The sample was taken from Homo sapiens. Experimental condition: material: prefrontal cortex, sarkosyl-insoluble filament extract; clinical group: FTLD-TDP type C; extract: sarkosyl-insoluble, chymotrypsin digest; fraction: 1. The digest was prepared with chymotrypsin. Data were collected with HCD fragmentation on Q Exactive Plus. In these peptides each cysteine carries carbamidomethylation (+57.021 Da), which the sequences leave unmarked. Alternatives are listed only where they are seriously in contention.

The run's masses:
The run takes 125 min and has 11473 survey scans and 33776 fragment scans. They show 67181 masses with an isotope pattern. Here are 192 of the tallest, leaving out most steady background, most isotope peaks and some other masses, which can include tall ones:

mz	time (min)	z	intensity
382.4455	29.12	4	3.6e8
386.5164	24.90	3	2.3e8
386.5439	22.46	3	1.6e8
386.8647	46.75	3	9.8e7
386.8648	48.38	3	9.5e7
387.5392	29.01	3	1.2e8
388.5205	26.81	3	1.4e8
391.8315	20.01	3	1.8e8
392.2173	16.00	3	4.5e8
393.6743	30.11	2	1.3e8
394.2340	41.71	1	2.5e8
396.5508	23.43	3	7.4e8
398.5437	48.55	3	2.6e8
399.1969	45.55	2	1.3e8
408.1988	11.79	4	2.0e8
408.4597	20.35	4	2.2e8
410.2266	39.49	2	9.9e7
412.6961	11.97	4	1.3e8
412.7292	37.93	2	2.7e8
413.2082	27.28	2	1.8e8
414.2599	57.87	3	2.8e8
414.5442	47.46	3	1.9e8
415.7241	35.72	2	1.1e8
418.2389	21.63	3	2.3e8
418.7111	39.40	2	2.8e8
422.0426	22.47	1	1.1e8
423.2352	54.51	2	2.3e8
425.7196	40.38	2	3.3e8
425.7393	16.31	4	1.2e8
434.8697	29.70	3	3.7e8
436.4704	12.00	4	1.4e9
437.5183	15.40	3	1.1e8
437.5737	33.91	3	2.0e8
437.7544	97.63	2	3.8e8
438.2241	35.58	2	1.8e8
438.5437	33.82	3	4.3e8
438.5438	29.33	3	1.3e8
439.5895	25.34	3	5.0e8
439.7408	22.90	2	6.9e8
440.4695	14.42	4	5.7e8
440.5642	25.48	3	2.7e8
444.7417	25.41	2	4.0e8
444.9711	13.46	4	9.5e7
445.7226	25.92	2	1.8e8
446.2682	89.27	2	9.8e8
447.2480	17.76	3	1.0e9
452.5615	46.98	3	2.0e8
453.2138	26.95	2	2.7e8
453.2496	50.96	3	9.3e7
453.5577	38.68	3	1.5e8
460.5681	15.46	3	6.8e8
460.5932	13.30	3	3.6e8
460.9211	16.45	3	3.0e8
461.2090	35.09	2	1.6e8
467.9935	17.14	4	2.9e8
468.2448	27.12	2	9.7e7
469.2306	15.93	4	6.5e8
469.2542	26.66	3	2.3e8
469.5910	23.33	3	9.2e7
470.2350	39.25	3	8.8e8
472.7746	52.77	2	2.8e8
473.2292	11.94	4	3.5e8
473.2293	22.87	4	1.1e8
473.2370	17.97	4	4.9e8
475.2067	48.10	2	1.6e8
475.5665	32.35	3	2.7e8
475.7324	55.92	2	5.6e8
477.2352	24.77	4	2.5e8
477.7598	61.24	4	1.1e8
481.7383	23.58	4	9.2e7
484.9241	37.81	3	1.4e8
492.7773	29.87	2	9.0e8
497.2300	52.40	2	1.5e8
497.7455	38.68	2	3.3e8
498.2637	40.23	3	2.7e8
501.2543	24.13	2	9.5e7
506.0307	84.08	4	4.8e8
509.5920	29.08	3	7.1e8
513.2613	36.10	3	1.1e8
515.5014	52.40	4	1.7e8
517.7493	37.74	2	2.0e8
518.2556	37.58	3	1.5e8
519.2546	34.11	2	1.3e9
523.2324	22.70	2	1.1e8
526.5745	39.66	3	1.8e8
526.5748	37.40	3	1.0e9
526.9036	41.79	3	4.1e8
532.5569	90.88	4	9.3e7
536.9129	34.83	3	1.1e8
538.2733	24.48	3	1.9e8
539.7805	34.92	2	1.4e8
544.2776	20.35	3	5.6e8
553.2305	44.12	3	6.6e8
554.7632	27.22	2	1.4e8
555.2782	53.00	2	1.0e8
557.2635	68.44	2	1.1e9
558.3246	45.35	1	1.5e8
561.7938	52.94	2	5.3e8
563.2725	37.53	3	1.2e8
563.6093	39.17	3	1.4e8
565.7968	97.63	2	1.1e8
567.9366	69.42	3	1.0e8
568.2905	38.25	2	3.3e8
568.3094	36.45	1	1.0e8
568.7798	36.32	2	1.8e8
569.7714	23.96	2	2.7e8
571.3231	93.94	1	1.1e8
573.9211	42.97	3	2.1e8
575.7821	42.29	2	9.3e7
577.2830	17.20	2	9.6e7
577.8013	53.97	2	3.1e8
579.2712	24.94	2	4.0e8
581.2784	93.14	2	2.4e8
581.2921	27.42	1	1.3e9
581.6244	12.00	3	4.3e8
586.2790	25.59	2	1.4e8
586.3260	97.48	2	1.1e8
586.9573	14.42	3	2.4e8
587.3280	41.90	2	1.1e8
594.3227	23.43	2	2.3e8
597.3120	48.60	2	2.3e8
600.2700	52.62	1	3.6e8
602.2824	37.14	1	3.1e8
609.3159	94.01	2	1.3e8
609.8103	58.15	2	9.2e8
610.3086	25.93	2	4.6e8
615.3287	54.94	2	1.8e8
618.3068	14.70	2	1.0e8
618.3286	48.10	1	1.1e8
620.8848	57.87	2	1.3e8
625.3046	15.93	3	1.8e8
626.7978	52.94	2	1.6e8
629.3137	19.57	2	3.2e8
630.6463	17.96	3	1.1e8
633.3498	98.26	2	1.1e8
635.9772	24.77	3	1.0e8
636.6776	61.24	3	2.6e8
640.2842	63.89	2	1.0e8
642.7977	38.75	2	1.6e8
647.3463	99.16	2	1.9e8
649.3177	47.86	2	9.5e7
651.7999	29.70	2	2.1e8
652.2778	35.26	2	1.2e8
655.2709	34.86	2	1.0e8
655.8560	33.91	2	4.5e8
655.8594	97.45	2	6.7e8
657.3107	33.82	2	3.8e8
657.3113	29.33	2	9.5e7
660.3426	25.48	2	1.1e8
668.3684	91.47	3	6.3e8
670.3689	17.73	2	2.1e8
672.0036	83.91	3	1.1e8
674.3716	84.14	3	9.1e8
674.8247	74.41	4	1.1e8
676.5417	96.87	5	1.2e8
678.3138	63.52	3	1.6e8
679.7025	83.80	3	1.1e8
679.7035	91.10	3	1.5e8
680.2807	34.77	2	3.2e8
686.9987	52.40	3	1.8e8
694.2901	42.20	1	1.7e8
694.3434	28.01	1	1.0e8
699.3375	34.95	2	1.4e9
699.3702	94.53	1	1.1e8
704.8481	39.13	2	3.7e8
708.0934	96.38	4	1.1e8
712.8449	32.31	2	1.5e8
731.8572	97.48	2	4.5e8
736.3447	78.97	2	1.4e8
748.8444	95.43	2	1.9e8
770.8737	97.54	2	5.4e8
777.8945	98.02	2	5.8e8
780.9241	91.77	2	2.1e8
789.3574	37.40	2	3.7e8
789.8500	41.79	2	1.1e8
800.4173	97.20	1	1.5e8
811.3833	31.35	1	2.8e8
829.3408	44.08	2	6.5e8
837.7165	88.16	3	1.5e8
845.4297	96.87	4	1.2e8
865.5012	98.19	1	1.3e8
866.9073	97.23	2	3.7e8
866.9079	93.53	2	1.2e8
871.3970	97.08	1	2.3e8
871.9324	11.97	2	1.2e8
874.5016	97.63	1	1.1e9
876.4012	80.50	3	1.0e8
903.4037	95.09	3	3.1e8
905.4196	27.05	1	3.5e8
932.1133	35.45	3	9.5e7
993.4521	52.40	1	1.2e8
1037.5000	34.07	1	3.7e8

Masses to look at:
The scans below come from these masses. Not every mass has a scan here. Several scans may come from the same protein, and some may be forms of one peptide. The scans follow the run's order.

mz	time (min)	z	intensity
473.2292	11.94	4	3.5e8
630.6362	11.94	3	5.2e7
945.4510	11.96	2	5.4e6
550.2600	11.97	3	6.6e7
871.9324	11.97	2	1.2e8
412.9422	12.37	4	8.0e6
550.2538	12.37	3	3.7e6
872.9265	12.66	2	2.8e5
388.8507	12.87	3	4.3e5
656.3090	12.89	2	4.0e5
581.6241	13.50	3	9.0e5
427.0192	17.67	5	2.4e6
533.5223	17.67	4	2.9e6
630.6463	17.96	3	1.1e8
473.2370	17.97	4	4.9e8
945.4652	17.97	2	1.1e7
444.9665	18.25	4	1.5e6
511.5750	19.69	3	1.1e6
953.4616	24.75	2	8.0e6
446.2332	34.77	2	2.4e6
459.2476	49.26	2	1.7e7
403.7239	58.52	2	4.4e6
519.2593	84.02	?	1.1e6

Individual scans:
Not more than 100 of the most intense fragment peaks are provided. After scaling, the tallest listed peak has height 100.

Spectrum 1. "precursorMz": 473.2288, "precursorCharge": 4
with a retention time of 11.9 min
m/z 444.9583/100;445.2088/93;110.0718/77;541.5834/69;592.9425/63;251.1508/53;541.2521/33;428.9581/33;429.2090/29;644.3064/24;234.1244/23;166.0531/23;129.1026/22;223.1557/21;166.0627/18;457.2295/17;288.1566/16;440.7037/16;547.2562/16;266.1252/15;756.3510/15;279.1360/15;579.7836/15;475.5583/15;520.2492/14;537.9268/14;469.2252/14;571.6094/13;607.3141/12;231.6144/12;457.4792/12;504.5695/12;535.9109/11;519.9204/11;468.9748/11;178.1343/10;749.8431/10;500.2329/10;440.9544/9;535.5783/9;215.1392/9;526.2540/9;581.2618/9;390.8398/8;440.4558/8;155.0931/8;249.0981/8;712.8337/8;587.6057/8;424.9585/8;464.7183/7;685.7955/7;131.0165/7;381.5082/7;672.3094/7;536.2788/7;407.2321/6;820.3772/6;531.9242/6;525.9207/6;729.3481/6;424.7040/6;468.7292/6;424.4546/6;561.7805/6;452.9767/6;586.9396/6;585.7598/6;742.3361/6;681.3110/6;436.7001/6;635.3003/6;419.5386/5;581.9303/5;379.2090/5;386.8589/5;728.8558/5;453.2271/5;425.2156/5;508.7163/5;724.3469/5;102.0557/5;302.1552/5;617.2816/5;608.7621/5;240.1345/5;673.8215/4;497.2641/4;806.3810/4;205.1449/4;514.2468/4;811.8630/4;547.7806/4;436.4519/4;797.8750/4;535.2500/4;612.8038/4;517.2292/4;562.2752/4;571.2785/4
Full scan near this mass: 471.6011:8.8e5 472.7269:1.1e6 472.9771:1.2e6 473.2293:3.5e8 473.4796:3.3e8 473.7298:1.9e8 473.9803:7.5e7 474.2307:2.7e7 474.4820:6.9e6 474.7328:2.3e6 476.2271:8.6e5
Assignment: LHQSHEEREHAEKLM[+15.9949] - 0.99
Peak assignments: y14 4+ at 444.9583 | y14 4+ 13C at 445.2088 | immonium H at 110.0718 | y14 3+ at 592.9425 | b2 at 251.1508 | y10 2+ at 644.3064 | y1 at 166.0531 | a2 at 223.1557 | precursor-CH4SO 4+ at 457.2295 | y13 3+ at 547.2562 | y12 2+ at 756.3510 | y2 at 279.1360 | y9 2+ at 579.7836 | y11 3+ at 475.5583 | b13 3+ at 537.9268 | precursor-NH3 4+ 13C at 469.2252 | y5 at 607.3141 | precursor-CH4SO 4+ 13C at 457.4792 | y12 3+ at 504.5695 | precursor-NH3 4+ at 468.9748 | y2-CH4SO at 215.1392 | y11 2+ at 712.8337 | y4 at 536.2788 | y3 at 407.2321 | y13 2+ at 820.3772 | precursor-H2O 4+ at 468.7292 | b12 2+ at 742.3361 | y10-H2O 2+ at 635.3003 | b3 at 379.2090 | y9 3+ at 386.8589 | y12-CH4SO 2+ at 724.3469 | immonium E at 102.0557 | b5 2+ at 302.1552 | b13 2+ at 806.3810 | y13-NH3 2+ at 811.8630 | y9-CH4SO 2+ at 547.7806 | b13-NH3 2+ at 797.8750

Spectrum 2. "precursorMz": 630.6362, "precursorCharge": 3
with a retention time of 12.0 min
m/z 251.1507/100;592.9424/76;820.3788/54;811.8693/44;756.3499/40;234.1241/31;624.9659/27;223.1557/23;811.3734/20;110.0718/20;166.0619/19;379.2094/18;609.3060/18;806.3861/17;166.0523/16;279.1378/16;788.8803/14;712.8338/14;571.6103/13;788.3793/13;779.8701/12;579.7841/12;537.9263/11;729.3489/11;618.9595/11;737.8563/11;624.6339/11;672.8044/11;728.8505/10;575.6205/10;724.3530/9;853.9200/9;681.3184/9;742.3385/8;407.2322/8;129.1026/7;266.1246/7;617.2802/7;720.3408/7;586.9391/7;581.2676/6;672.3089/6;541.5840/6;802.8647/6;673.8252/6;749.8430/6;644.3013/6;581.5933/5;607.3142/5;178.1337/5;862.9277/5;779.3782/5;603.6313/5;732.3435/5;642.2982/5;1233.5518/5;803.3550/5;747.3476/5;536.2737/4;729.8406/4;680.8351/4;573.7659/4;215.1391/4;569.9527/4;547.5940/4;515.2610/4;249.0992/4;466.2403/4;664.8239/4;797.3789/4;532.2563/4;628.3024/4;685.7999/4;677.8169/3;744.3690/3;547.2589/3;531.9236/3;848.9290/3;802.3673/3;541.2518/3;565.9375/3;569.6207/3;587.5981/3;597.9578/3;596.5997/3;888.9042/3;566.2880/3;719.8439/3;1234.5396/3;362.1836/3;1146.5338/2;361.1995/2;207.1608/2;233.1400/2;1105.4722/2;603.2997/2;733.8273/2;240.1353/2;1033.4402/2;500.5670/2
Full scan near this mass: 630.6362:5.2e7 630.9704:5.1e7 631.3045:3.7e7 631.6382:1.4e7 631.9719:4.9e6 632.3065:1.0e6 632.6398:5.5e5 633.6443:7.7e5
Same neutral mass as scan 1, at another charge and at about the same time. Recurring here: that scan's y5, y9 2+, y10 2+, y11 2+, y12 2+, y13 2+, y13 3+ and y14 3+.
Assignment: LHQSHEEREHAEKLM[+15.9949] - 0.99
Peak assignments: b2 at 251.1507 | y14 3+ at 592.9424 | y13 2+ at 820.3788 | y13-NH3 2+ at 811.8693 | y12 2+ at 756.3499 | precursor-NH3 3+ at 624.9659 | a2 at 223.1557 | y13-H2O 2+ at 811.3734 | immonium H at 110.0718 | b3 at 379.2094 | precursor-CH4SO 3+ at 609.3060 | b13 2+ at 806.3861 | y1 at 166.0523 | y2 at 279.1378 | y13-CH4SO 2+ 13C at 788.8803 | y11 2+ at 712.8338 | y13-CH4SO 2+ at 788.3793 | y9 2+ at 579.7841 | precursor-H2O 3+ at 624.6339 | y12-CH4SO 2+ at 724.3530 | b14-H2O 2+ at 853.9200 | b12 2+ at 742.3385 | y3 at 407.2322 | int HQ at 266.1246 | y10 2+ at 644.3013 | y5 at 607.3142 | b14 2+ at 862.9277 | b6 at 732.3435 | b10 2+ at 642.2982 | y12-H2O 2+ at 747.3476 | y4 at 536.2737 | y11-CH4SO 2+ at 680.8351 | b9 2+ at 573.7659 | y2-CH4SO at 215.1391 | y13 3+ 13C at 547.5940 | y8 2+ at 515.2610 | b4 at 466.2403 | b13-H2O 2+ at 797.3789 | b11 2+ at 677.8169 | y6 at 744.3690 | y13 3+ at 547.2589 | y14 2+ at 888.9042 | b3-NH3 at 362.1836 | b9 at 1146.5338 | b3-H2O at 361.1995 | b2-H2O at 233.1400 | b5 at 603.2997 | b12-NH3 2+ at 733.8273

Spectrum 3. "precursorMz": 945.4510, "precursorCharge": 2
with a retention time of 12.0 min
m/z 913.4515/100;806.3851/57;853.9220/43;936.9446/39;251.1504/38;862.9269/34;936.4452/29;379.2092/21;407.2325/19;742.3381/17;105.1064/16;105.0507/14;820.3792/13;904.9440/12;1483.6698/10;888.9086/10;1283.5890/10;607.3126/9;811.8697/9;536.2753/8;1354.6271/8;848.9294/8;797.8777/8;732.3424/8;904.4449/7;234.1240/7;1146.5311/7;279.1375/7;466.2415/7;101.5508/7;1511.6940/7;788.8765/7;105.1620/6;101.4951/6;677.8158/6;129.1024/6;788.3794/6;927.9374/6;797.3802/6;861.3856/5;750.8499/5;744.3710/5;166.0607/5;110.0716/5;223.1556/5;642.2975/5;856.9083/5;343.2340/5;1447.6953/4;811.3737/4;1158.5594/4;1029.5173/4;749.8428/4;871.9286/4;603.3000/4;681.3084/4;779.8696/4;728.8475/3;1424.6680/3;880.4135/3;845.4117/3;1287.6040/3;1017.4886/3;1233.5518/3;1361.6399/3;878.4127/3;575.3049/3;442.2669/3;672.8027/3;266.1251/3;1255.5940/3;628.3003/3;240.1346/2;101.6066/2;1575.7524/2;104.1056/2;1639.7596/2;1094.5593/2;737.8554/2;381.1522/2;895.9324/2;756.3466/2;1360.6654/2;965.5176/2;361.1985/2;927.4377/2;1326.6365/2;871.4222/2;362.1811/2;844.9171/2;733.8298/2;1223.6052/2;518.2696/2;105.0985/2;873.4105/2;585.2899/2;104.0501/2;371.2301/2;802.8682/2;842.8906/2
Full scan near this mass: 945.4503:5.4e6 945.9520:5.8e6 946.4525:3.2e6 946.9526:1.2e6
The same neutral mass as scan 2, in a different charge state and at about the same time. The peaks in common include that scan's y2, y3, y4, y5, y6, y12 2+, y13 2+ and y14 2+.
Assignment: LHQSHEEREHAEKLM[+15.9949] - 0.99
Peak assignments: precursor-CH4SO 2+ at 913.4515 | b13 2+ at 806.3851 | b14-H2O 2+ at 853.9220 | precursor-NH3 2+ at 936.9446 | b2 at 251.1504 | b14 2+ at 862.9269 | precursor-H2O 2+ at 936.4452 | b3 at 379.2092 | y3 at 407.2325 | b12 2+ at 742.3381 | y13 2+ at 820.3792 | b12 at 1483.6698 | y14 2+ at 888.9086 | b10 at 1283.5890 | y5 at 607.3126 | y13-NH3 2+ at 811.8697 | y4 at 536.2753 | b11 at 1354.6271 | b13-NH3 2+ at 797.8777 | b6 at 732.3424 | b9 at 1146.5311 | y2 at 279.1375 | b4 at 466.2415 | y12 at 1511.6940 | y13-CH4SO 2+ 13C at 788.8765 | b11 2+ at 677.8158 | y13-CH4SO 2+ at 788.3794 | b13-H2O 2+ at 797.3802 | b7 at 861.3856 | y6 at 744.3710 | immonium H at 110.0716 | a2 at 223.1556 | b10 2+ at 642.2975 | y14-CH4SO 2+ at 856.9083 | y3-CH4SO at 343.2340 | y12-CH4SO at 1447.6953 | y13-H2O 2+ at 811.3737 | y9 at 1158.5594 | y8 at 1029.5173 | b5 at 603.3000 | y11 at 1424.6680 | y10 at 1287.6040 | b8 at 1017.4886 | a5 at 575.3049 | int AEKL at 442.2669 | int HQ at 266.1251 | a10 at 1255.5940 | y13-CH4SO at 1575.7524 | y13 at 1639.7596 | y9-CH4SO at 1094.5593 | y12 2+ at 756.3466 | y11-CH4SO at 1360.6654 | y8-CH4SO at 965.5176 | b3-H2O at 361.1985 | a11 at 1326.6365 | b3-NH3 at 362.1811 | b12-NH3 2+ at 733.8298 | y10-CH4SO at 1223.6052 | y4-H2O at 518.2696 | y7 at 873.4105 | b5-H2O at 585.2899 | int EKL at 371.2301

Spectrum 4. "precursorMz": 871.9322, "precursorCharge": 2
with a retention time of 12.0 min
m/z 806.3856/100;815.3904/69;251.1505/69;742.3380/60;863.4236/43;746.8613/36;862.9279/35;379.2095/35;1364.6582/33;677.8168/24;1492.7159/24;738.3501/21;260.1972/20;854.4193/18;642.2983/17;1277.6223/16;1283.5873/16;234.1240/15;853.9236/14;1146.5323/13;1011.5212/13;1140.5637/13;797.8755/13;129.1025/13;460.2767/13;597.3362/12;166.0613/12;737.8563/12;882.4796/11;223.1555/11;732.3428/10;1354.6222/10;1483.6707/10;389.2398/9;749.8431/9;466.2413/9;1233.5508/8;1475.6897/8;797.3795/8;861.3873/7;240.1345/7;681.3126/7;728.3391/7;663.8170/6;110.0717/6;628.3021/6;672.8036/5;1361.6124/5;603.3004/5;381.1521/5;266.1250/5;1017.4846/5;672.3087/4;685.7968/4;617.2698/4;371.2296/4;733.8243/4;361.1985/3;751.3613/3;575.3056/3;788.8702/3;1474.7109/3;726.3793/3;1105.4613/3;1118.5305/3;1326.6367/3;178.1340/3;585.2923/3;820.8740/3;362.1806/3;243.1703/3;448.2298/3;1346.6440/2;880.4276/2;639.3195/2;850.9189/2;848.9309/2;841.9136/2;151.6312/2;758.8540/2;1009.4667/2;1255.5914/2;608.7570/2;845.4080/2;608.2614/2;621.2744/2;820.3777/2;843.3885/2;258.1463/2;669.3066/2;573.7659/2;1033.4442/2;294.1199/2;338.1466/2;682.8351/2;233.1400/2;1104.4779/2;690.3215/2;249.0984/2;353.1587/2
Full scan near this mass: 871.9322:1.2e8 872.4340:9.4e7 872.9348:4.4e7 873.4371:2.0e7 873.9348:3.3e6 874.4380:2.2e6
Against scan 1, the neutral mass is about 147.04 Da lighter. Recurring here: scan 1's b2, b3, b12 2+ and b13 2+. Moved by the same mass, divided by the ion's charge: scan 1's y3 to 260.1972 (y2 here), y4 to 389.2398 (y3 here), y5 to 460.2767 (y4 here), y11 2+ to 639.3195 (y10 2+ here), y12 2+ to 682.8351 (y11 2+ here).
Assignment: LHQSHEEREHAEKL - 0.99
Peak assignments: b13 2+ at 806.3856 | y13 2+ at 815.3904 | b2 at 251.1505 | b12 2+ at 742.3380 | precursor-NH3 2+ at 863.4236 | y12 2+ at 746.8613 | precursor-H2O 2+ at 862.9279 | b3 at 379.2095 | y11 at 1364.6582 | b11 2+ at 677.8168 | y12 at 1492.7159 | y12-NH3 2+ at 738.3501 | y2 at 260.1972 | b10 2+ at 642.2983 | y10 at 1277.6223 | b10 at 1283.5873 | b9 at 1146.5323 | y8 at 1011.5212 | y9 at 1140.5637 | b13-NH3 2+ at 797.8755 | y4 at 460.2767 | y5 at 597.3362 | y12-H2O 2+ at 737.8563 | y7 at 882.4796 | a2 at 223.1555 | b6 at 732.3428 | b11 at 1354.6222 | b12 at 1483.6707 | y3 at 389.2398 | b4 at 466.2413 | y12-NH3 at 1475.6897 | b13-H2O 2+ at 797.3795 | b7 at 861.3873 | int EK-H2O at 240.1345 | immonium H at 110.0717 | b5 at 603.3004 | int HQ at 266.1250 | b8 at 1017.4846 | y3-H2O at 371.2296 | b12-NH3 2+ at 733.8243 | b3-H2O at 361.1985 | a5 at 575.3056 | y12-H2O at 1474.7109 | y6 at 726.3793 | a9 at 1118.5305 | a11 at 1326.6367 | b5-H2O at 585.2923 | b3-NH3 at 362.1806 | y2-NH3 at 243.1703 | b4-H2O at 448.2298 | y11-H2O at 1346.6440 | y10 2+ at 639.3195 | a10 at 1255.5914 | int EK at 258.1463 | b11-NH3 2+ at 669.3066 | b9 2+ at 573.7659 | int EHA at 338.1466 | y11 2+ at 682.8351 | b2-H2O at 233.1400 | int HQS at 353.1587

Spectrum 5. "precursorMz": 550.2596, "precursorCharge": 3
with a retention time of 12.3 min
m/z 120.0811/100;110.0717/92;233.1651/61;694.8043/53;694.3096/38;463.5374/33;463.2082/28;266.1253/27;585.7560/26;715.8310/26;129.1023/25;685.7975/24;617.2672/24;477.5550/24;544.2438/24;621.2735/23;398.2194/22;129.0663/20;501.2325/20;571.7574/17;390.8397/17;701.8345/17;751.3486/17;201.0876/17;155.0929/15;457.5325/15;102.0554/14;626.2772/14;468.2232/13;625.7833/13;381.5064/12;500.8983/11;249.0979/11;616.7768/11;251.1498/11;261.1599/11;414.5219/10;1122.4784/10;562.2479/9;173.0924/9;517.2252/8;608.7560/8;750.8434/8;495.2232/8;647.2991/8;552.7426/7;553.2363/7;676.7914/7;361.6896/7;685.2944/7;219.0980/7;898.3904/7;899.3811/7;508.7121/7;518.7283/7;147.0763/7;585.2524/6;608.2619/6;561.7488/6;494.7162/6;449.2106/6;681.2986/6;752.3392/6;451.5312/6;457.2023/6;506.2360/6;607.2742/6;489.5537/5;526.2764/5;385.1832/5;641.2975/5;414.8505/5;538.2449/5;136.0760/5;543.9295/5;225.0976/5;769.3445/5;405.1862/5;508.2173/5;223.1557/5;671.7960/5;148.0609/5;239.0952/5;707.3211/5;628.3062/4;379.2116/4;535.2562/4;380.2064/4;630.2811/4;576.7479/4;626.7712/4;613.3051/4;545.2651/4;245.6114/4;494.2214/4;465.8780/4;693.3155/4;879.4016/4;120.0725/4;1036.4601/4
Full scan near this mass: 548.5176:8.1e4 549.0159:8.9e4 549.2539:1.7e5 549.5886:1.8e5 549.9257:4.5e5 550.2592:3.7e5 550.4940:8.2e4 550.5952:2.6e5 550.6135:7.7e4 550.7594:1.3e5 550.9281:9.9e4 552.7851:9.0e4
Assignment: FLHQSHEEREHAE - 0.90
Peak assignments: immonium F at 120.0811 | immonium H at 110.0717 | a2 at 233.1651 | y11 2+ at 694.8043 | y11 3+ at 463.5374 | int HQ at 266.1253 | b11 2+ at 715.8310 | y11-H2O 2+ at 685.7975 | y10-H2O 2+ at 617.2672 | precursor-H2O 3+ at 544.2438 | b3 at 398.2194 | y12 3+ at 501.2325 | b12 2+ at 751.3486 | y2-H2O at 201.0876 | immonium E at 102.0554 | y10 2+ at 626.2772 | int LH at 251.1498 | b2 at 261.1599 | y9 2+ at 562.2479 | b10 2+ at 647.2991 | y9-H2O 2+ at 553.2363 | y2 at 219.0980 | y7 at 899.3811 | y8 2+ at 518.7283 | y6-H2O at 752.3392 | b4 at 526.2764 | y5 at 641.2975 | int SH at 225.0976 | int LH-CO at 223.1557 | y1 at 148.0609 | b11-NH3 2+ at 707.3211 | int LHQ at 379.2116 | b3-H2O at 380.2064 | b5 at 613.3051 | b7 at 879.4016 | y8 at 1036.4601

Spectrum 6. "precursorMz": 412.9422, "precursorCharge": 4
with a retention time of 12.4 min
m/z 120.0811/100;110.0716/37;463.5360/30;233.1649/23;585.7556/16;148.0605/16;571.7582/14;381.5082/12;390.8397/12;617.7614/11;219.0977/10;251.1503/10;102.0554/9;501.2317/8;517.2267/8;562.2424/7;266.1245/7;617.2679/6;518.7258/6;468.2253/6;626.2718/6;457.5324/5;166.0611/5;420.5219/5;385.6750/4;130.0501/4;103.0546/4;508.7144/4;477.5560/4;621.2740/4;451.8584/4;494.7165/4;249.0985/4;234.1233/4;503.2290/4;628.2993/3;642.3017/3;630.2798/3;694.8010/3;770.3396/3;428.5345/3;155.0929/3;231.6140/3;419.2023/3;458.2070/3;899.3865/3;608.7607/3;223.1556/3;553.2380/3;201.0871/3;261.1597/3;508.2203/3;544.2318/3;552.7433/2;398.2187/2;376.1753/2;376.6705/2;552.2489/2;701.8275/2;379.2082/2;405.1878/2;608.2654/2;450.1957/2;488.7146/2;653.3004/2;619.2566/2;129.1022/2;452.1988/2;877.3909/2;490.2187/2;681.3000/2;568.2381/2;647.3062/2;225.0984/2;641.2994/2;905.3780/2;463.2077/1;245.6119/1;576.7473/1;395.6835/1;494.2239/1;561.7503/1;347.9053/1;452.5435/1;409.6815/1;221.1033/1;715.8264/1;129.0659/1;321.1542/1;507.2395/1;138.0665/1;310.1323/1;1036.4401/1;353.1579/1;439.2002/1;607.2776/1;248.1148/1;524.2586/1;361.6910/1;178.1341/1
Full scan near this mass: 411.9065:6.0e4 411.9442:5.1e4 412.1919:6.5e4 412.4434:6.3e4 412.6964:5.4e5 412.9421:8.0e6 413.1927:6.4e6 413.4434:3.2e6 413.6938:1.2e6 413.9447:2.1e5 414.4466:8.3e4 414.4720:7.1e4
The same neutral mass as scan 5, in a different charge state and at about the same time. Shared peaks include that scan's y5, y7, y8, y8 2+, y9 2+, y10 2+, y11 2+ and y11 3+.
Assignment: FLHQSHEEREHAE - 0.99
Peak assignments: immonium F at 120.0811 | immonium H at 110.0716 | y11 3+ at 463.5360 | a2 at 233.1649 | y1 at 148.0605 | y10-NH3 2+ at 617.7614 | y2 at 219.0977 | int LH at 251.1503 | immonium E at 102.0554 | b12 3+ at 501.2317 | y9 2+ at 562.2424 | int HQ at 266.1245 | y10-H2O 2+ at 617.2679 | y8 2+ at 518.7258 | y10 2+ at 626.2718 | y6 2+ at 385.6750 | y1-H2O at 130.0501 | b11 3+ at 477.5560 | y11 2+ at 694.8010 | y6 at 770.3396 | y7 at 899.3865 | int LH-CO at 223.1556 | y9-H2O 2+ at 553.2380 | y2-H2O at 201.0871 | b2 at 261.1597 | b3 at 398.2187 | y12 4+ at 376.1753 | y6-H2O 2+ at 376.6705 | int HEER at 552.2489 | int LHQ at 379.2082 | y7 2+ at 450.1957 | int HQSH at 490.2187 | b10 2+ at 647.3062 | int SH at 225.0984 | y5 at 641.2994 | y11 4+ at 347.9053 | b11 2+ at 715.8264 | y5 2+ at 321.1542 | y8 at 1036.4401 | int HQS at 353.1579

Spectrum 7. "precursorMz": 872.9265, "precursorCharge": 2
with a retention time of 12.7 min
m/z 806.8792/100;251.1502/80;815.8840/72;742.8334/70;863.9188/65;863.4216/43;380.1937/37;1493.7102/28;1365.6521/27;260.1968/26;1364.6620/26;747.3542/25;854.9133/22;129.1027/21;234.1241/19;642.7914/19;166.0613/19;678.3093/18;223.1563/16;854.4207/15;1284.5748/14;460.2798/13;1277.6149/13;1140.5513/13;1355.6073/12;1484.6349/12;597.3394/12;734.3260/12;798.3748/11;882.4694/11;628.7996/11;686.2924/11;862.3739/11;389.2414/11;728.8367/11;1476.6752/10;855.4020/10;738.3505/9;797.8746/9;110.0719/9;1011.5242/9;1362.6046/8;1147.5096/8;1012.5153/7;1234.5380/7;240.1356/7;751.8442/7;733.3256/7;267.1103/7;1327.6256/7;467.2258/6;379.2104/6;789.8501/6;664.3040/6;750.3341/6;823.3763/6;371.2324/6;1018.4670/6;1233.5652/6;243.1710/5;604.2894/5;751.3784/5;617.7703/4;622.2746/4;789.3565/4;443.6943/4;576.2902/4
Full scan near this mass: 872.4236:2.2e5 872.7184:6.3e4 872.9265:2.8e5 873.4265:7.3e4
Assignment: LHQ[+0.9840]SHEEREHAEKL picked at isotope +1 - 0.90
Peak assignments: b13 2+ at 806.8792 | b2 at 251.1502 | y13 2+ at 815.8840 | b12 2+ at 742.8334 | precursor-NH3 2+ at 863.9188 | precursor-H2O 2+ at 863.4216 | b3 at 380.1937 | y12 at 1493.7102 | y2 at 260.1968 | y11 at 1364.6620 | y12 2+ at 747.3542 | b10 2+ at 642.7914 | b11 2+ at 678.3093 | a2 at 223.1563 | b10 at 1284.5748 | y4 at 460.2798 | y10 at 1277.6149 | y9 at 1140.5513 | b11 at 1355.6073 | b12 at 1484.6349 | y5 at 597.3394 | b12-NH3 2+ at 734.3260 | b13-NH3 2+ at 798.3748 | y7 at 882.4694 | b7 at 862.3739 | y3 at 389.2414 | y12-NH3 at 1476.6752 | y12-H2O 2+ at 738.3505 | b13-H2O 2+ at 797.8746 | immonium H at 110.0719 | y8 at 1011.5242 | b9 at 1147.5096 | b6 at 733.3256 | int HQ[+0.9840] at 267.1103 | a11 at 1327.6256 | b4 at 467.2258 | y3-H2O at 371.2324 | b8 at 1018.4670 | y2-NH3 at 243.1710 | b5 at 604.2894 | a5 at 576.2902

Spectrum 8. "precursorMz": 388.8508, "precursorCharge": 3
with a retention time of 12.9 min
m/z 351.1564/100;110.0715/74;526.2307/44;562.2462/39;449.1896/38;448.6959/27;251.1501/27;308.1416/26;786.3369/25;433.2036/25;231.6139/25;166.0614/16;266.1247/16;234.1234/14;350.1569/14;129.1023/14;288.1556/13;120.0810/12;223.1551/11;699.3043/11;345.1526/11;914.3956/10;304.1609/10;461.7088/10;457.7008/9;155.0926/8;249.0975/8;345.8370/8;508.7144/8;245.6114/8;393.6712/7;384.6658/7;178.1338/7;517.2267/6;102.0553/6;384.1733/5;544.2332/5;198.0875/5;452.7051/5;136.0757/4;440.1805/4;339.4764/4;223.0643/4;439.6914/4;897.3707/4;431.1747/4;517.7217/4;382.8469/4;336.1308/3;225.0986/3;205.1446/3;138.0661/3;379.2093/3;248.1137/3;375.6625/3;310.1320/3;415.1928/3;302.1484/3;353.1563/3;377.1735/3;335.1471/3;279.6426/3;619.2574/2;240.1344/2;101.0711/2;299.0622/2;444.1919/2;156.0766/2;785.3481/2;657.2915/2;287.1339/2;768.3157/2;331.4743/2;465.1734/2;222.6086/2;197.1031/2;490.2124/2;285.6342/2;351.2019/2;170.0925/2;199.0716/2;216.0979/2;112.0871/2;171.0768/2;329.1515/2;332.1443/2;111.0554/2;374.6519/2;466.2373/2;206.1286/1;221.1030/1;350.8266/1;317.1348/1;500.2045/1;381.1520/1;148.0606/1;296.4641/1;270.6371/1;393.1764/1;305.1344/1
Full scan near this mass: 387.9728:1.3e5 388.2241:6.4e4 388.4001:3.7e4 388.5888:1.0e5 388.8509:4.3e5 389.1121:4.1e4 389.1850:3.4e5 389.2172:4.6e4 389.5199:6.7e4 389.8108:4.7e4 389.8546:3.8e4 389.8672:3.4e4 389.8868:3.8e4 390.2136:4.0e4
Compared with scan 4, the neutral mass is about 578.32 Da lighter. The peaks in common include scan 4's b2, b3 and b4. Moved by the same mass: scan 4's y6 to 148.0606 (y1 here), y7 to 304.1609 (y2 here), y8 to 433.2036 (y3 here), y9 to 562.2462 (y4 here), y10 to 699.3043 (y5 here).
Assignment: LHQSHEERE - 0.99
Peak assignments: y8 3+ at 351.1564 | immonium H at 110.0715 | y8 2+ at 526.2307 | y4 at 562.2462 | y7-NH3 2+ at 449.1896 | y7-H2O 2+ at 448.6959 | b2 at 251.1501 | y6 at 786.3369 | y3 at 433.2036 | int HQ at 266.1247 | y5 2+ at 350.1569 | a2 at 223.1551 | y5 at 699.3043 | y7 at 914.3956 | y2 at 304.1609 | y7 2+ at 457.7008 | y6 2+ at 393.6712 | y6-H2O 2+ at 384.6658 | y8-H2O 2+ at 517.2267 | immonium E at 102.0553 | y4-H2O at 544.2332 | int QS-H2O at 198.0875 | y7-NH3 at 897.3707 | y8-NH3 2+ at 517.7217 | precursor-H2O 3+ at 382.8469 | int SH at 225.0986 | b3 at 379.2093 | y3-H2O at 415.1928 | int HQS at 353.1563 | int HQS-H2O at 335.1471 | immonium Q at 101.0711 | y2-NH3 at 287.1339 | int SH-CO at 197.1031 | int HQSH at 490.2124 | int QS at 216.0979 | immonium R-NH3 at 112.0871 | b4 at 466.2373 | y1 at 148.0606

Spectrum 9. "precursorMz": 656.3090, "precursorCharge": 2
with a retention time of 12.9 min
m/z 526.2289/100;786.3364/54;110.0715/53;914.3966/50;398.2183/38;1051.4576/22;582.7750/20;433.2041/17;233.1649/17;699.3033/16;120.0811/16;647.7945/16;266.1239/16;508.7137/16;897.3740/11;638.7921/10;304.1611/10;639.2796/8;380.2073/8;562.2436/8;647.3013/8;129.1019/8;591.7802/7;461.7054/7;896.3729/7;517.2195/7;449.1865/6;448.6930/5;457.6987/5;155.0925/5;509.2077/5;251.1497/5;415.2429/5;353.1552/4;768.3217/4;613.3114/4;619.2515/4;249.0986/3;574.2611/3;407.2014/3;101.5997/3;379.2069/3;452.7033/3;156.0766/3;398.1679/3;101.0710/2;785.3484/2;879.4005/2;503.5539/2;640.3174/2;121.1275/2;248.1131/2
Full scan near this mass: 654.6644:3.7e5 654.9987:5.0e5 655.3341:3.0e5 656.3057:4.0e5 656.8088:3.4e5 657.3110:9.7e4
Relative to scan 8, this peptide measures about 147.07 Da heavier. Recurring here: scan 8's y2, y3, y4, y5, y6, y7, y7 2+ and y8 2+. Shifted by that mass: that scan's b2 to 398.2183 (b3 here), b4 to 613.3114 (b5 here).
Assignment: FLHQSHEERE - 0.99
Peak assignments: y8 2+ at 526.2289 | y6 at 786.3364 | immonium H at 110.0715 | y7 at 914.3966 | b3 at 398.2183 | y8 at 1051.4576 | b9 2+ at 582.7750 | y3 at 433.2041 | a2 at 233.1649 | y5 at 699.3033 | immonium F at 120.0811 | precursor-NH3 2+ at 647.7945 | int HQ at 266.1239 | y7-NH3 at 897.3740 | y2 at 304.1611 | b3-H2O at 380.2073 | y4 at 562.2436 | precursor-H2O 2+ at 647.3013 | y7-H2O at 896.3729 | y8-H2O 2+ at 517.2195 | y7-NH3 2+ at 449.1865 | y7-H2O 2+ at 448.6930 | y7 2+ at 457.6987 | int LH at 251.1497 | int HQS at 353.1552 | y6-H2O at 768.3217 | b5 at 613.3114 | b9-NH3 2+ at 574.2611 | int LHQ at 379.2069 | immonium Q at 101.0710 | b7 at 879.4005

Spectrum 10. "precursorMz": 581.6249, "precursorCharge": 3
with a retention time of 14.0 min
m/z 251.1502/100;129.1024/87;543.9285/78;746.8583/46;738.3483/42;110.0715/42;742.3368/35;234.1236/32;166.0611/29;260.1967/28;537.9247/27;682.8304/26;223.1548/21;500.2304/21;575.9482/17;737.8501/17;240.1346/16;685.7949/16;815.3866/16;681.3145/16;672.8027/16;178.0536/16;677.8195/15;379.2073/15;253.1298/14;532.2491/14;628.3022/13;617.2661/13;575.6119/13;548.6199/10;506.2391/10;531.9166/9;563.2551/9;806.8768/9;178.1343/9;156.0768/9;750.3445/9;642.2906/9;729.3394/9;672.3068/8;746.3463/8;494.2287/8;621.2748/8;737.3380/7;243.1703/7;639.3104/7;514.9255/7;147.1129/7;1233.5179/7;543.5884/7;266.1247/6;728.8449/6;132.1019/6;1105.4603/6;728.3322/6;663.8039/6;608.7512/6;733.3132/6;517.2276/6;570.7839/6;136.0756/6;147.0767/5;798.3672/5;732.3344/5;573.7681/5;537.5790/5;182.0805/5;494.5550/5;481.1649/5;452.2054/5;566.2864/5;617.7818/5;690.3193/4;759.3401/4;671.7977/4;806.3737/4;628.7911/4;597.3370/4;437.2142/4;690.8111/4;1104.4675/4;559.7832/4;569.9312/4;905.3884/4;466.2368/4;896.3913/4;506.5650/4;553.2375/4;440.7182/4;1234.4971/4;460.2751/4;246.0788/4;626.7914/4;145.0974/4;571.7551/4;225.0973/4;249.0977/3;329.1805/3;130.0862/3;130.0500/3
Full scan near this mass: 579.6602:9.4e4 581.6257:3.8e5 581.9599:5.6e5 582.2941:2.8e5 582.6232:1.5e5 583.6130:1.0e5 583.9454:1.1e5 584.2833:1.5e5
Same neutral mass as scan 4, at another charge, but 2 min later. The peaks in common include that scan's b13 2+, y2, y4, y5, y10 2+, y11 2+, y12 2+ and y13 2+.
Assignment: LHQSHEEREHAEKL - 0.99
Peak assignments: b2 at 251.1502 | y13 3+ at 543.9285 | y12 2+ at 746.8583 | y12-NH3 2+ at 738.3483 | immonium H at 110.0715 | b12 2+ at 742.3368 | y2 at 260.1967 | y11 2+ at 682.8304 | a2 at 223.1548 | precursor-NH3 3+ at 575.9482 | y12-H2O 2+ at 737.8501 | y13 2+ at 815.3866 | b11 2+ at 677.8195 | b3 at 379.2073 | precursor-H2O 3+ at 575.6119 | y13-NH3 2+ at 806.8768 | b10 2+ at 642.2906 | y2-NH3 at 243.1703 | y10 2+ at 639.3104 | int HQ at 266.1247 | y1 at 132.1019 | y9 2+ at 570.7839 | b6 at 732.3344 | b9 2+ at 573.7681 | b13 2+ at 806.3737 | y5 at 597.3370 | b4 at 466.2368 | y4 at 460.2751 | int SH at 225.0973 | int AEK at 329.1805

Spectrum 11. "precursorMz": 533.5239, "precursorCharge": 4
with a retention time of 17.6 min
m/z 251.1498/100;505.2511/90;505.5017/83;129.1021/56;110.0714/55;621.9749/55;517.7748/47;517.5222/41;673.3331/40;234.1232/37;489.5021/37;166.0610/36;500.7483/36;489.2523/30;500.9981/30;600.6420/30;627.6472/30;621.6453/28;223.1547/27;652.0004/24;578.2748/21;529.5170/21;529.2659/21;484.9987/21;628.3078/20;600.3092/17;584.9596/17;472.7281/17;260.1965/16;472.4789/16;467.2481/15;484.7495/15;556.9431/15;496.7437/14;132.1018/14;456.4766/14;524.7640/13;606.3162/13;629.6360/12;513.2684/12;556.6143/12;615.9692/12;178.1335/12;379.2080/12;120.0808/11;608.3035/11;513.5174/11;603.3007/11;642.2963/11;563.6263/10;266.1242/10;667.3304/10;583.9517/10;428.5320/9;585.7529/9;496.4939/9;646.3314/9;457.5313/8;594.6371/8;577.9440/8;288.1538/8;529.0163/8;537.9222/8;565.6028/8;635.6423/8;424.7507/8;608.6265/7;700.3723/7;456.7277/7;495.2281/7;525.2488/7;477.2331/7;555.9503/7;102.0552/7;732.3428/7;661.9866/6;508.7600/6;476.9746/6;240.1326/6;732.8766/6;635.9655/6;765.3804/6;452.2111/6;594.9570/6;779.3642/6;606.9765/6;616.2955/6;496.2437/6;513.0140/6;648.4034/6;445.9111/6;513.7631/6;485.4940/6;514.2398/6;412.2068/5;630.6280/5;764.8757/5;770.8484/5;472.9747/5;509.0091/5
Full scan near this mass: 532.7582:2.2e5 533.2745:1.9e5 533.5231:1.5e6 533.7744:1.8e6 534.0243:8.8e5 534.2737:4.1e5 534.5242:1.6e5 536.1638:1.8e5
Compared with scan 3, this peptide measures about 241.18 Da heavier. Shared peaks include scan 3's b2, b3, b5, b6 and b10 2+. Moved by the same mass: scan 3's y3 to 648.4034 (y5 here).
Assignment: LHQSHEEREHAEKLM[+15.9949]KL - 0.99
Peak assignments: b2 at 251.1498 | y16 4+ at 505.2511 | y16 4+ 13C at 505.5017 | immonium H at 110.0714 | precursor-CH4SO 4+ 13C at 517.7748 | precursor-CH4SO 4+ at 517.5222 | y16 3+ at 673.3331 | y15 3+ at 627.6472 | a2 at 223.1547 | precursor-NH3 4+ 13C at 529.5170 | precursor-NH3 4+ at 529.2659 | y14 3+ at 584.9596 | y2 at 260.1965 | y11 3+ at 467.2481 | y1 at 132.1018 | b3 at 379.2080 | b5 at 603.3007 | b10 2+ at 642.2963 | b16 3+ at 667.3304 | b10 3+ at 428.5320 | precursor-H2O 4+ at 529.0163 | b13 3+ at 537.9222 | y7 2+ at 424.7507 | y11 2+ at 700.3723 | b12 3+ at 495.2281 | y13 3+ at 555.9503 | immonium E at 102.0552 | b6 at 732.3428 | b11 3+ at 452.2111 | y5 at 648.4034

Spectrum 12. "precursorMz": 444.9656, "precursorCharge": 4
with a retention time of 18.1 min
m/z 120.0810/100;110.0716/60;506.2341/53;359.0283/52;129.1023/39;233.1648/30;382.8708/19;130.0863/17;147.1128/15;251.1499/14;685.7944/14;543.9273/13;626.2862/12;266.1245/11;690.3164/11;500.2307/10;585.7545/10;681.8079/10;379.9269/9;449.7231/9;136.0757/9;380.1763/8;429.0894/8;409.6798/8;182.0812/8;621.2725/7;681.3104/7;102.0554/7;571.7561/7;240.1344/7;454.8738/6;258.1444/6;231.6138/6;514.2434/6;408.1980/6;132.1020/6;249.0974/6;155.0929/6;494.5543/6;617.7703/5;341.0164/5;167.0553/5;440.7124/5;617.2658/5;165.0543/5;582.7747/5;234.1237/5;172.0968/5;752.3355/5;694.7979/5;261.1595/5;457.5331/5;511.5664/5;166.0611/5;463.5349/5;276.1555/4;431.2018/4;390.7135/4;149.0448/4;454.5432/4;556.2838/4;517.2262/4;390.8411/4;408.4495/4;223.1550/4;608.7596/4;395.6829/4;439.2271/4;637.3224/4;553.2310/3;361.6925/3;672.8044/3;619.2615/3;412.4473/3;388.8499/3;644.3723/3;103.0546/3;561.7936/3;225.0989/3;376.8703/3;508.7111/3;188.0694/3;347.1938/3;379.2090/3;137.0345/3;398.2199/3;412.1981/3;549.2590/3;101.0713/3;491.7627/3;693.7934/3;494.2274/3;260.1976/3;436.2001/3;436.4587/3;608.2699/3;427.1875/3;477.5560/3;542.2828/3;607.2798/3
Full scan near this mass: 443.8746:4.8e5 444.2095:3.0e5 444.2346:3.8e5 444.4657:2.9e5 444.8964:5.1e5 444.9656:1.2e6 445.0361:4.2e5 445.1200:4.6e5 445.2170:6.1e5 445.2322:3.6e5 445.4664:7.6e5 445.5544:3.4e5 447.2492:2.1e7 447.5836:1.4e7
Against scan 5, this peptide measures about 128.08 Da heavier. The peaks in common include scan 5's b2 and b3. Shifted by that mass, divided by the ion's charge: scan 5's y9 2+ to 626.2862 (y10 2+ here), y10 2+ to 690.3164 (y11 2+ here), y11 3+ to 506.2341 (y12 3+ here), y12 3+ to 543.9273 (y13 3+ here).
Assignment: FLHQSHEEREHAEK - 0.99
Peak assignments: immonium F at 120.0810 | immonium H at 110.0716 | y12 3+ at 506.2341 | y1-H2O at 129.1023 | a2 at 233.1648 | y1-NH3 at 130.0863 | y1 at 147.1128 | int LH at 251.1499 | y13 3+ at 543.9273 | y10 2+ at 626.2862 | int HQ at 266.1245 | y11 2+ at 690.3164 | y11-NH3 2+ at 681.8079 | y12 4+ at 379.9269 | y7 2+ at 449.7231 | y12 4+ 13C at 380.1763 | y11-H2O 2+ at 681.3104 | immonium E at 102.0554 | y2-H2O at 258.1444 | y8 2+ at 514.2434 | y13 4+ at 408.1980 | y10-NH3 2+ at 617.7703 | precursor-NH3 4+ at 440.7124 | b9 2+ at 582.7747 | b2 at 261.1595 | y2 at 276.1555 | b7-H2O 2+ at 431.2018 | y13 4+ 13C at 408.4495 | int LH-CO at 223.1550 | b9 3+ at 388.8499 | int SH at 225.0989 | y3 at 347.1938 | int LHQ at 379.2090 | b3 at 398.2199 | immonium Q at 101.0713 | b11 3+ at 477.5560

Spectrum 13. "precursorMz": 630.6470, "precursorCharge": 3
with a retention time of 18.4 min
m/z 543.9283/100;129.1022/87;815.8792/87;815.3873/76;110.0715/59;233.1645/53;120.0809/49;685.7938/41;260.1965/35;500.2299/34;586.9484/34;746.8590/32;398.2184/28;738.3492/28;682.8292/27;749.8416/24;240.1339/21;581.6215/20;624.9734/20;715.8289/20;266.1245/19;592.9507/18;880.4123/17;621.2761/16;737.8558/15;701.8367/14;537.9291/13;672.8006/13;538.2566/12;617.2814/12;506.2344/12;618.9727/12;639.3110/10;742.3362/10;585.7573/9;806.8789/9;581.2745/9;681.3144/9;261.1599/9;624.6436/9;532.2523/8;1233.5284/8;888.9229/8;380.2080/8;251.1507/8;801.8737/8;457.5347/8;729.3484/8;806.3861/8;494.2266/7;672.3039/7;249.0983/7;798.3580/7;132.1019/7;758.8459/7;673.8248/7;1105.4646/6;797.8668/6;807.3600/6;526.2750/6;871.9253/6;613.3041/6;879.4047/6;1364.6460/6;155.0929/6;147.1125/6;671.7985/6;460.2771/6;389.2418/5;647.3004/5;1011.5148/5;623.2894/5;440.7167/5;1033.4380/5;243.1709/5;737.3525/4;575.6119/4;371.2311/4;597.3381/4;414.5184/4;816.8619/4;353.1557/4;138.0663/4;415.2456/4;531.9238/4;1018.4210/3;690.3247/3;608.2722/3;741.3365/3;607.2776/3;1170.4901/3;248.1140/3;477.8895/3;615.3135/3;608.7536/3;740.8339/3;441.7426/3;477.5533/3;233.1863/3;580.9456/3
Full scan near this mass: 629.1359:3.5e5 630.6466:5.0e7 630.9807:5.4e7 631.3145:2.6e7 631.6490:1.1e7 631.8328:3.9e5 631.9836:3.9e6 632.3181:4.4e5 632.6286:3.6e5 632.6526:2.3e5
Against scan 12, this peptide measures about 113.09 Da heavier. Recurring here: scan 12's b2 and b3. Shifted by that mass, divided by the ion's charge: that scan's y1 to 260.1965 (y2 here), y2 to 389.2418 (y3 here), y3 to 460.2771 (y4 here), y10 2+ to 682.8292 (y11 2+ here), y11 2+ to 746.8590 (y12 2+ here).
Assignment: FLHQSHEEREHAEKL - 0.99
Peak assignments: y13 3+ at 543.9283 | b13 2+ at 815.8792 | y13 2+ at 815.3873 | immonium H at 110.0715 | a2 at 233.1645 | immonium F at 120.0809 | y2 at 260.1965 | y12 2+ at 746.8590 | b3 at 398.2184 | y12-NH3 2+ at 738.3492 | y11 2+ at 682.8292 | y14 3+ at 581.6215 | precursor-NH3 3+ at 624.9734 | b11 2+ at 715.8289 | int HQ at 266.1245 | y12-H2O 2+ at 737.8558 | y10 2+ at 639.3110 | b12-H2O 2+ at 742.3362 | b13-H2O 2+ at 806.8789 | b2 at 261.1599 | precursor-H2O 3+ at 624.6436 | b3-H2O at 380.2080 | int LH at 251.1507 | y13-H2O 2+ at 806.3861 | y1 at 132.1019 | y11-H2O 2+ at 673.8248 | b13-NH3 2+ at 807.3600 | b4 at 526.2750 | y14 2+ at 871.9253 | b5 at 613.3041 | b7 at 879.4047 | y11 at 1364.6460 | y4 at 460.2771 | y3 at 389.2418 | b10 2+ at 647.3004 | y8 at 1011.5148 | y2-NH3 at 243.1709 | y3-H2O at 371.2311 | y5 at 597.3381 | int HQS at 353.1557 | y7 2+ at 441.7426

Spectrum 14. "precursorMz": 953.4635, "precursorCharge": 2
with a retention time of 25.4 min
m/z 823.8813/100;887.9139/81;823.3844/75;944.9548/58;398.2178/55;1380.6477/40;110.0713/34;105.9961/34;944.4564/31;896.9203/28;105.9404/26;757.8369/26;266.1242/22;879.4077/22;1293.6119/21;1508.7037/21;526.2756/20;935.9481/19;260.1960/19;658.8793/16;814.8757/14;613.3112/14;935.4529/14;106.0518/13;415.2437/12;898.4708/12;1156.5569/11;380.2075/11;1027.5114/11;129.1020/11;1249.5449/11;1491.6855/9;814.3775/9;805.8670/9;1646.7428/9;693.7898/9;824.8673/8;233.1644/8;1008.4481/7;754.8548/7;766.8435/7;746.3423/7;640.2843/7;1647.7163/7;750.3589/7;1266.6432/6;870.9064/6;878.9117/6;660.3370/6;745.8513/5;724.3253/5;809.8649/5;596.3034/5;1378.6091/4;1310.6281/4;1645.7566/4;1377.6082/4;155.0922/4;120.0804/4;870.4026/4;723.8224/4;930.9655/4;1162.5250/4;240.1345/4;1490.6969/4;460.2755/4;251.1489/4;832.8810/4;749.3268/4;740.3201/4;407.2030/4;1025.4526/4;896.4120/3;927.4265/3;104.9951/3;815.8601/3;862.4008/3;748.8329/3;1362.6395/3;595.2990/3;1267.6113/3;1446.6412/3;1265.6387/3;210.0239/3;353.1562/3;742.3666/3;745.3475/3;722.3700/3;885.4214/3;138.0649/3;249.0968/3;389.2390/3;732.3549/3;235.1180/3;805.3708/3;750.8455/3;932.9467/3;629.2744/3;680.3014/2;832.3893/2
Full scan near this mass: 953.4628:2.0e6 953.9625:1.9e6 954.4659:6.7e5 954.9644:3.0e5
Relative to scan 13, this peptide measures about 15.99 Da heavier. The peaks in common include scan 13's b3, b4, b5, b7, y2, y3 and y4. Shifted by that mass, divided by the ion's charge: that scan's b11 2+ to 723.8224, y8 to 1027.5114, y11 to 1380.6477, y12 2+ to 754.8548, y13 2+ to 823.3844.
Assignment: FLHQSHEEREH[+15.9949]AEKL - 0.75
Peak assignments: y13 2+ 13C at 823.8813 | b14 2+ at 887.9139 | y13 2+ at 823.3844 | precursor-NH3 2+ at 944.9548 | b3 at 398.2178 | y11 at 1380.6477 | immonium H at 110.0713 | precursor-H2O 2+ at 944.4564 | int HQ at 266.1242 | b7 at 879.4077 | y12 at 1508.7037 | b4 at 526.2756 | y2 at 260.1960 | y13-H2O 2+ 13C at 814.8757 | b5 at 613.3112 | y7 at 898.4708 | y9 at 1156.5569 | b3-H2O at 380.2075 | y8 at 1027.5114 | y12-NH3 at 1491.6855 | y13-H2O 2+ at 814.3775 | b13 at 1646.7428 | a2 at 233.1644 | b8 at 1008.4481 | y12 2+ at 754.8548 | y12-NH3 2+ at 746.3423 | b6 at 750.3589 | b14-H2O 2+ at 878.9117 | y12-H2O 2+ at 745.8513 | b11 2+ 13C at 724.3253 | y5-NH3 at 596.3034 | y13 at 1645.7566 | immonium F at 120.0804 | b11 2+ at 723.8224 | y12-H2O at 1490.6969 | y4 at 460.2755 | int LH at 251.1489 | y11-H2O at 1362.6395 | b5-H2O at 595.2990 | b11 at 1446.6412 | int HQS at 353.1562 | y6 at 742.3666 | a6 at 722.3700 | y3 at 389.2390 | b6-H2O at 732.3549

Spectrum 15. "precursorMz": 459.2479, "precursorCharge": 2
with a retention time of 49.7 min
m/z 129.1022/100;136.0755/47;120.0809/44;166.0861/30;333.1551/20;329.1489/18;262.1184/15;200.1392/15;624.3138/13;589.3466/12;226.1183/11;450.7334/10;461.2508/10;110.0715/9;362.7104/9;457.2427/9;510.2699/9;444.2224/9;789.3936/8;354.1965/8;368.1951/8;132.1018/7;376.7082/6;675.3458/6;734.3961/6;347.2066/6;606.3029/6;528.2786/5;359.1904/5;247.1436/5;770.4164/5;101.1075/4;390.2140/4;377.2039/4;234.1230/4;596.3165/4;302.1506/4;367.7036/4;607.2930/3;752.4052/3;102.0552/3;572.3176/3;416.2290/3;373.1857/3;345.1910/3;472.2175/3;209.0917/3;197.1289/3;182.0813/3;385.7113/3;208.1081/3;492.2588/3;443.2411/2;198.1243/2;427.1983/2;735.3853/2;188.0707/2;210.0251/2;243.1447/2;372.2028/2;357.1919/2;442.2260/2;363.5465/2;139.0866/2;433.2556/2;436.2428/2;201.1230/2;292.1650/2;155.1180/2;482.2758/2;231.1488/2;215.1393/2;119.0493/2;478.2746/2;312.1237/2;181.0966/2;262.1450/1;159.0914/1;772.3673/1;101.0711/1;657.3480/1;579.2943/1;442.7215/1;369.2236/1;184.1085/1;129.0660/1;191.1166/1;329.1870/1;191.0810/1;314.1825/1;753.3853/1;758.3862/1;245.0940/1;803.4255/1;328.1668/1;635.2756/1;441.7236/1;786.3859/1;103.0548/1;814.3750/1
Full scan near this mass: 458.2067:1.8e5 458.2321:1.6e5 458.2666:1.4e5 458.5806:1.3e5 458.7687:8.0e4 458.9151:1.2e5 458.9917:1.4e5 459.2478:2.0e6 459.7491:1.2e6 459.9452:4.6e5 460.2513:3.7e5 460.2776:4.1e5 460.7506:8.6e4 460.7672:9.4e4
Assignment: KNFAKYF - 0.99
Peak assignments: immonium Y at 136.0755 | immonium F at 120.0809 | y1 at 166.0861 | int NFA at 333.1551 | y2 at 329.1489 | int NF at 262.1184 | int AK at 200.1392 | b5 at 589.3466 | b2-NH3 at 226.1183 | precursor-NH3 2+ at 450.7334 | b4 at 461.2508 | y3 at 457.2427 | y4-H2O at 510.2699 | b4-NH3 at 444.2224 | y6 at 789.3936 | b6-NH3 2+ at 368.1951 | b6 2+ at 376.7082 | y5 at 675.3458 | b6-H2O at 734.3961 | int FAK at 347.2066 | y4 at 528.2786 | a1 at 101.1075 | b3 at 390.2140 | int NF-CO at 234.1230 | b6-H2O 2+ at 367.7036 | b6 at 752.4052 | b5-NH3 at 572.3176 | b3-NH3 at 373.1857 | b4-H2O at 443.2411 | b6-NH3 at 735.3853 | b2 at 243.1447 | b3-H2O at 372.2028 | a4 at 433.2556 | int KY at 292.1650 | y6-NH3 at 772.3673

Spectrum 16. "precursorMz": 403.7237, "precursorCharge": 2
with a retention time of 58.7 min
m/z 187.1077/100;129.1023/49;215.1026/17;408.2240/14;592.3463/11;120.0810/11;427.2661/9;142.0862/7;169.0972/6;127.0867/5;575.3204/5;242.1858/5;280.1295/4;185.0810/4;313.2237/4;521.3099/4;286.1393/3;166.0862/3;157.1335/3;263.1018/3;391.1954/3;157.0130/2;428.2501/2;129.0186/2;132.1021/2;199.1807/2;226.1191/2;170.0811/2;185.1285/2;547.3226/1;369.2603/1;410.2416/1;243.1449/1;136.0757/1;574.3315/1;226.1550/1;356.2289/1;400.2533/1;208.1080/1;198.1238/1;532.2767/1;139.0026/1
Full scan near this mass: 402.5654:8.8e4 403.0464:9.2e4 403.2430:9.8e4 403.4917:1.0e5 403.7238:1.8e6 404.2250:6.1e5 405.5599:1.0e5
Assignment: DVALKNF - 0.99
Peak assignments: a2 at 187.1077 | b2 at 215.1026 | y3 at 408.2240 | y5 at 592.3463 | immonium F at 120.0810 | int ALKN at 427.2661 | y5-NH3 at 575.3204 | int LK at 242.1858 | y2 at 280.1295 | int ALK at 313.2237 | y4 at 521.3099 | b3 at 286.1393 | y1 at 166.0862 | int AL-CO at 157.1335 | y2-NH3 at 263.1018 | y3-NH3 at 391.1954 | int AL at 185.1285 | int KN at 243.1449 | int LKN at 356.2289

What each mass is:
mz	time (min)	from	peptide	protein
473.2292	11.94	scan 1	LHQSHEEREHAEKLM[+15.9949]	FTH1
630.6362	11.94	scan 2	LHQSHEEREHAEKLM[+15.9949]	FTH1
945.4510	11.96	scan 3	LHQSHEEREHAEKLM[+15.9949]	FTH1
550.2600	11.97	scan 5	FLHQSHEEREHAE	FTH1
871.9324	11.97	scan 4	LHQSHEEREHAEKL	FTH1
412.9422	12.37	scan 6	FLHQSHEEREHAE	FTH1
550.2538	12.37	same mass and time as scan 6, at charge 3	FLHQSHEEREHAE	FTH1
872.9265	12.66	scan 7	LHQ[+0.9840]SHEEREHAEKL picked at isotope +1	FTH1
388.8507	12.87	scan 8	LHQSHEERE	FTH1
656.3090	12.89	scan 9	FLHQSHEERE	FTH1
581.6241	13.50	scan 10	LHQSHEEREHAEKL	FTH1
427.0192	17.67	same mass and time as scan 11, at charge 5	LHQSHEEREHAEKLM[+15.9949]KL	FTH1
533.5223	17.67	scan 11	LHQSHEEREHAEKLM[+15.9949]KL	FTH1
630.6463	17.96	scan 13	FLHQSHEEREHAEKL	FTH1
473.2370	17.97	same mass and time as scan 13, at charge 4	FLHQSHEEREHAEKL	FTH1
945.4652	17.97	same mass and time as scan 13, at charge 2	FLHQSHEEREHAEKL	FTH1
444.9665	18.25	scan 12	FLHQSHEEREHAEK	FTH1
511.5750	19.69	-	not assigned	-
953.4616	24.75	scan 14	FLHQSHEEREH[+15.9949]AEKL (uncertain)	FTH1, if the peptide is right
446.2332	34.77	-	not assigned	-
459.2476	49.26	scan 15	KNFAKYF	FTH1
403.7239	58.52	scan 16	DVALKNF	FTH1
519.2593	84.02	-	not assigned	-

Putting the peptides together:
- Scans 1, 2, 3, 4, 5, 6, 7, 8, 9, 10, 11, 12, 13, 15 and 16: 10 peptides of Ferritin heavy chain (FTH1, P02794). These scans cover residues 46-73 of its 183 residues. Scan 14 may belong here too.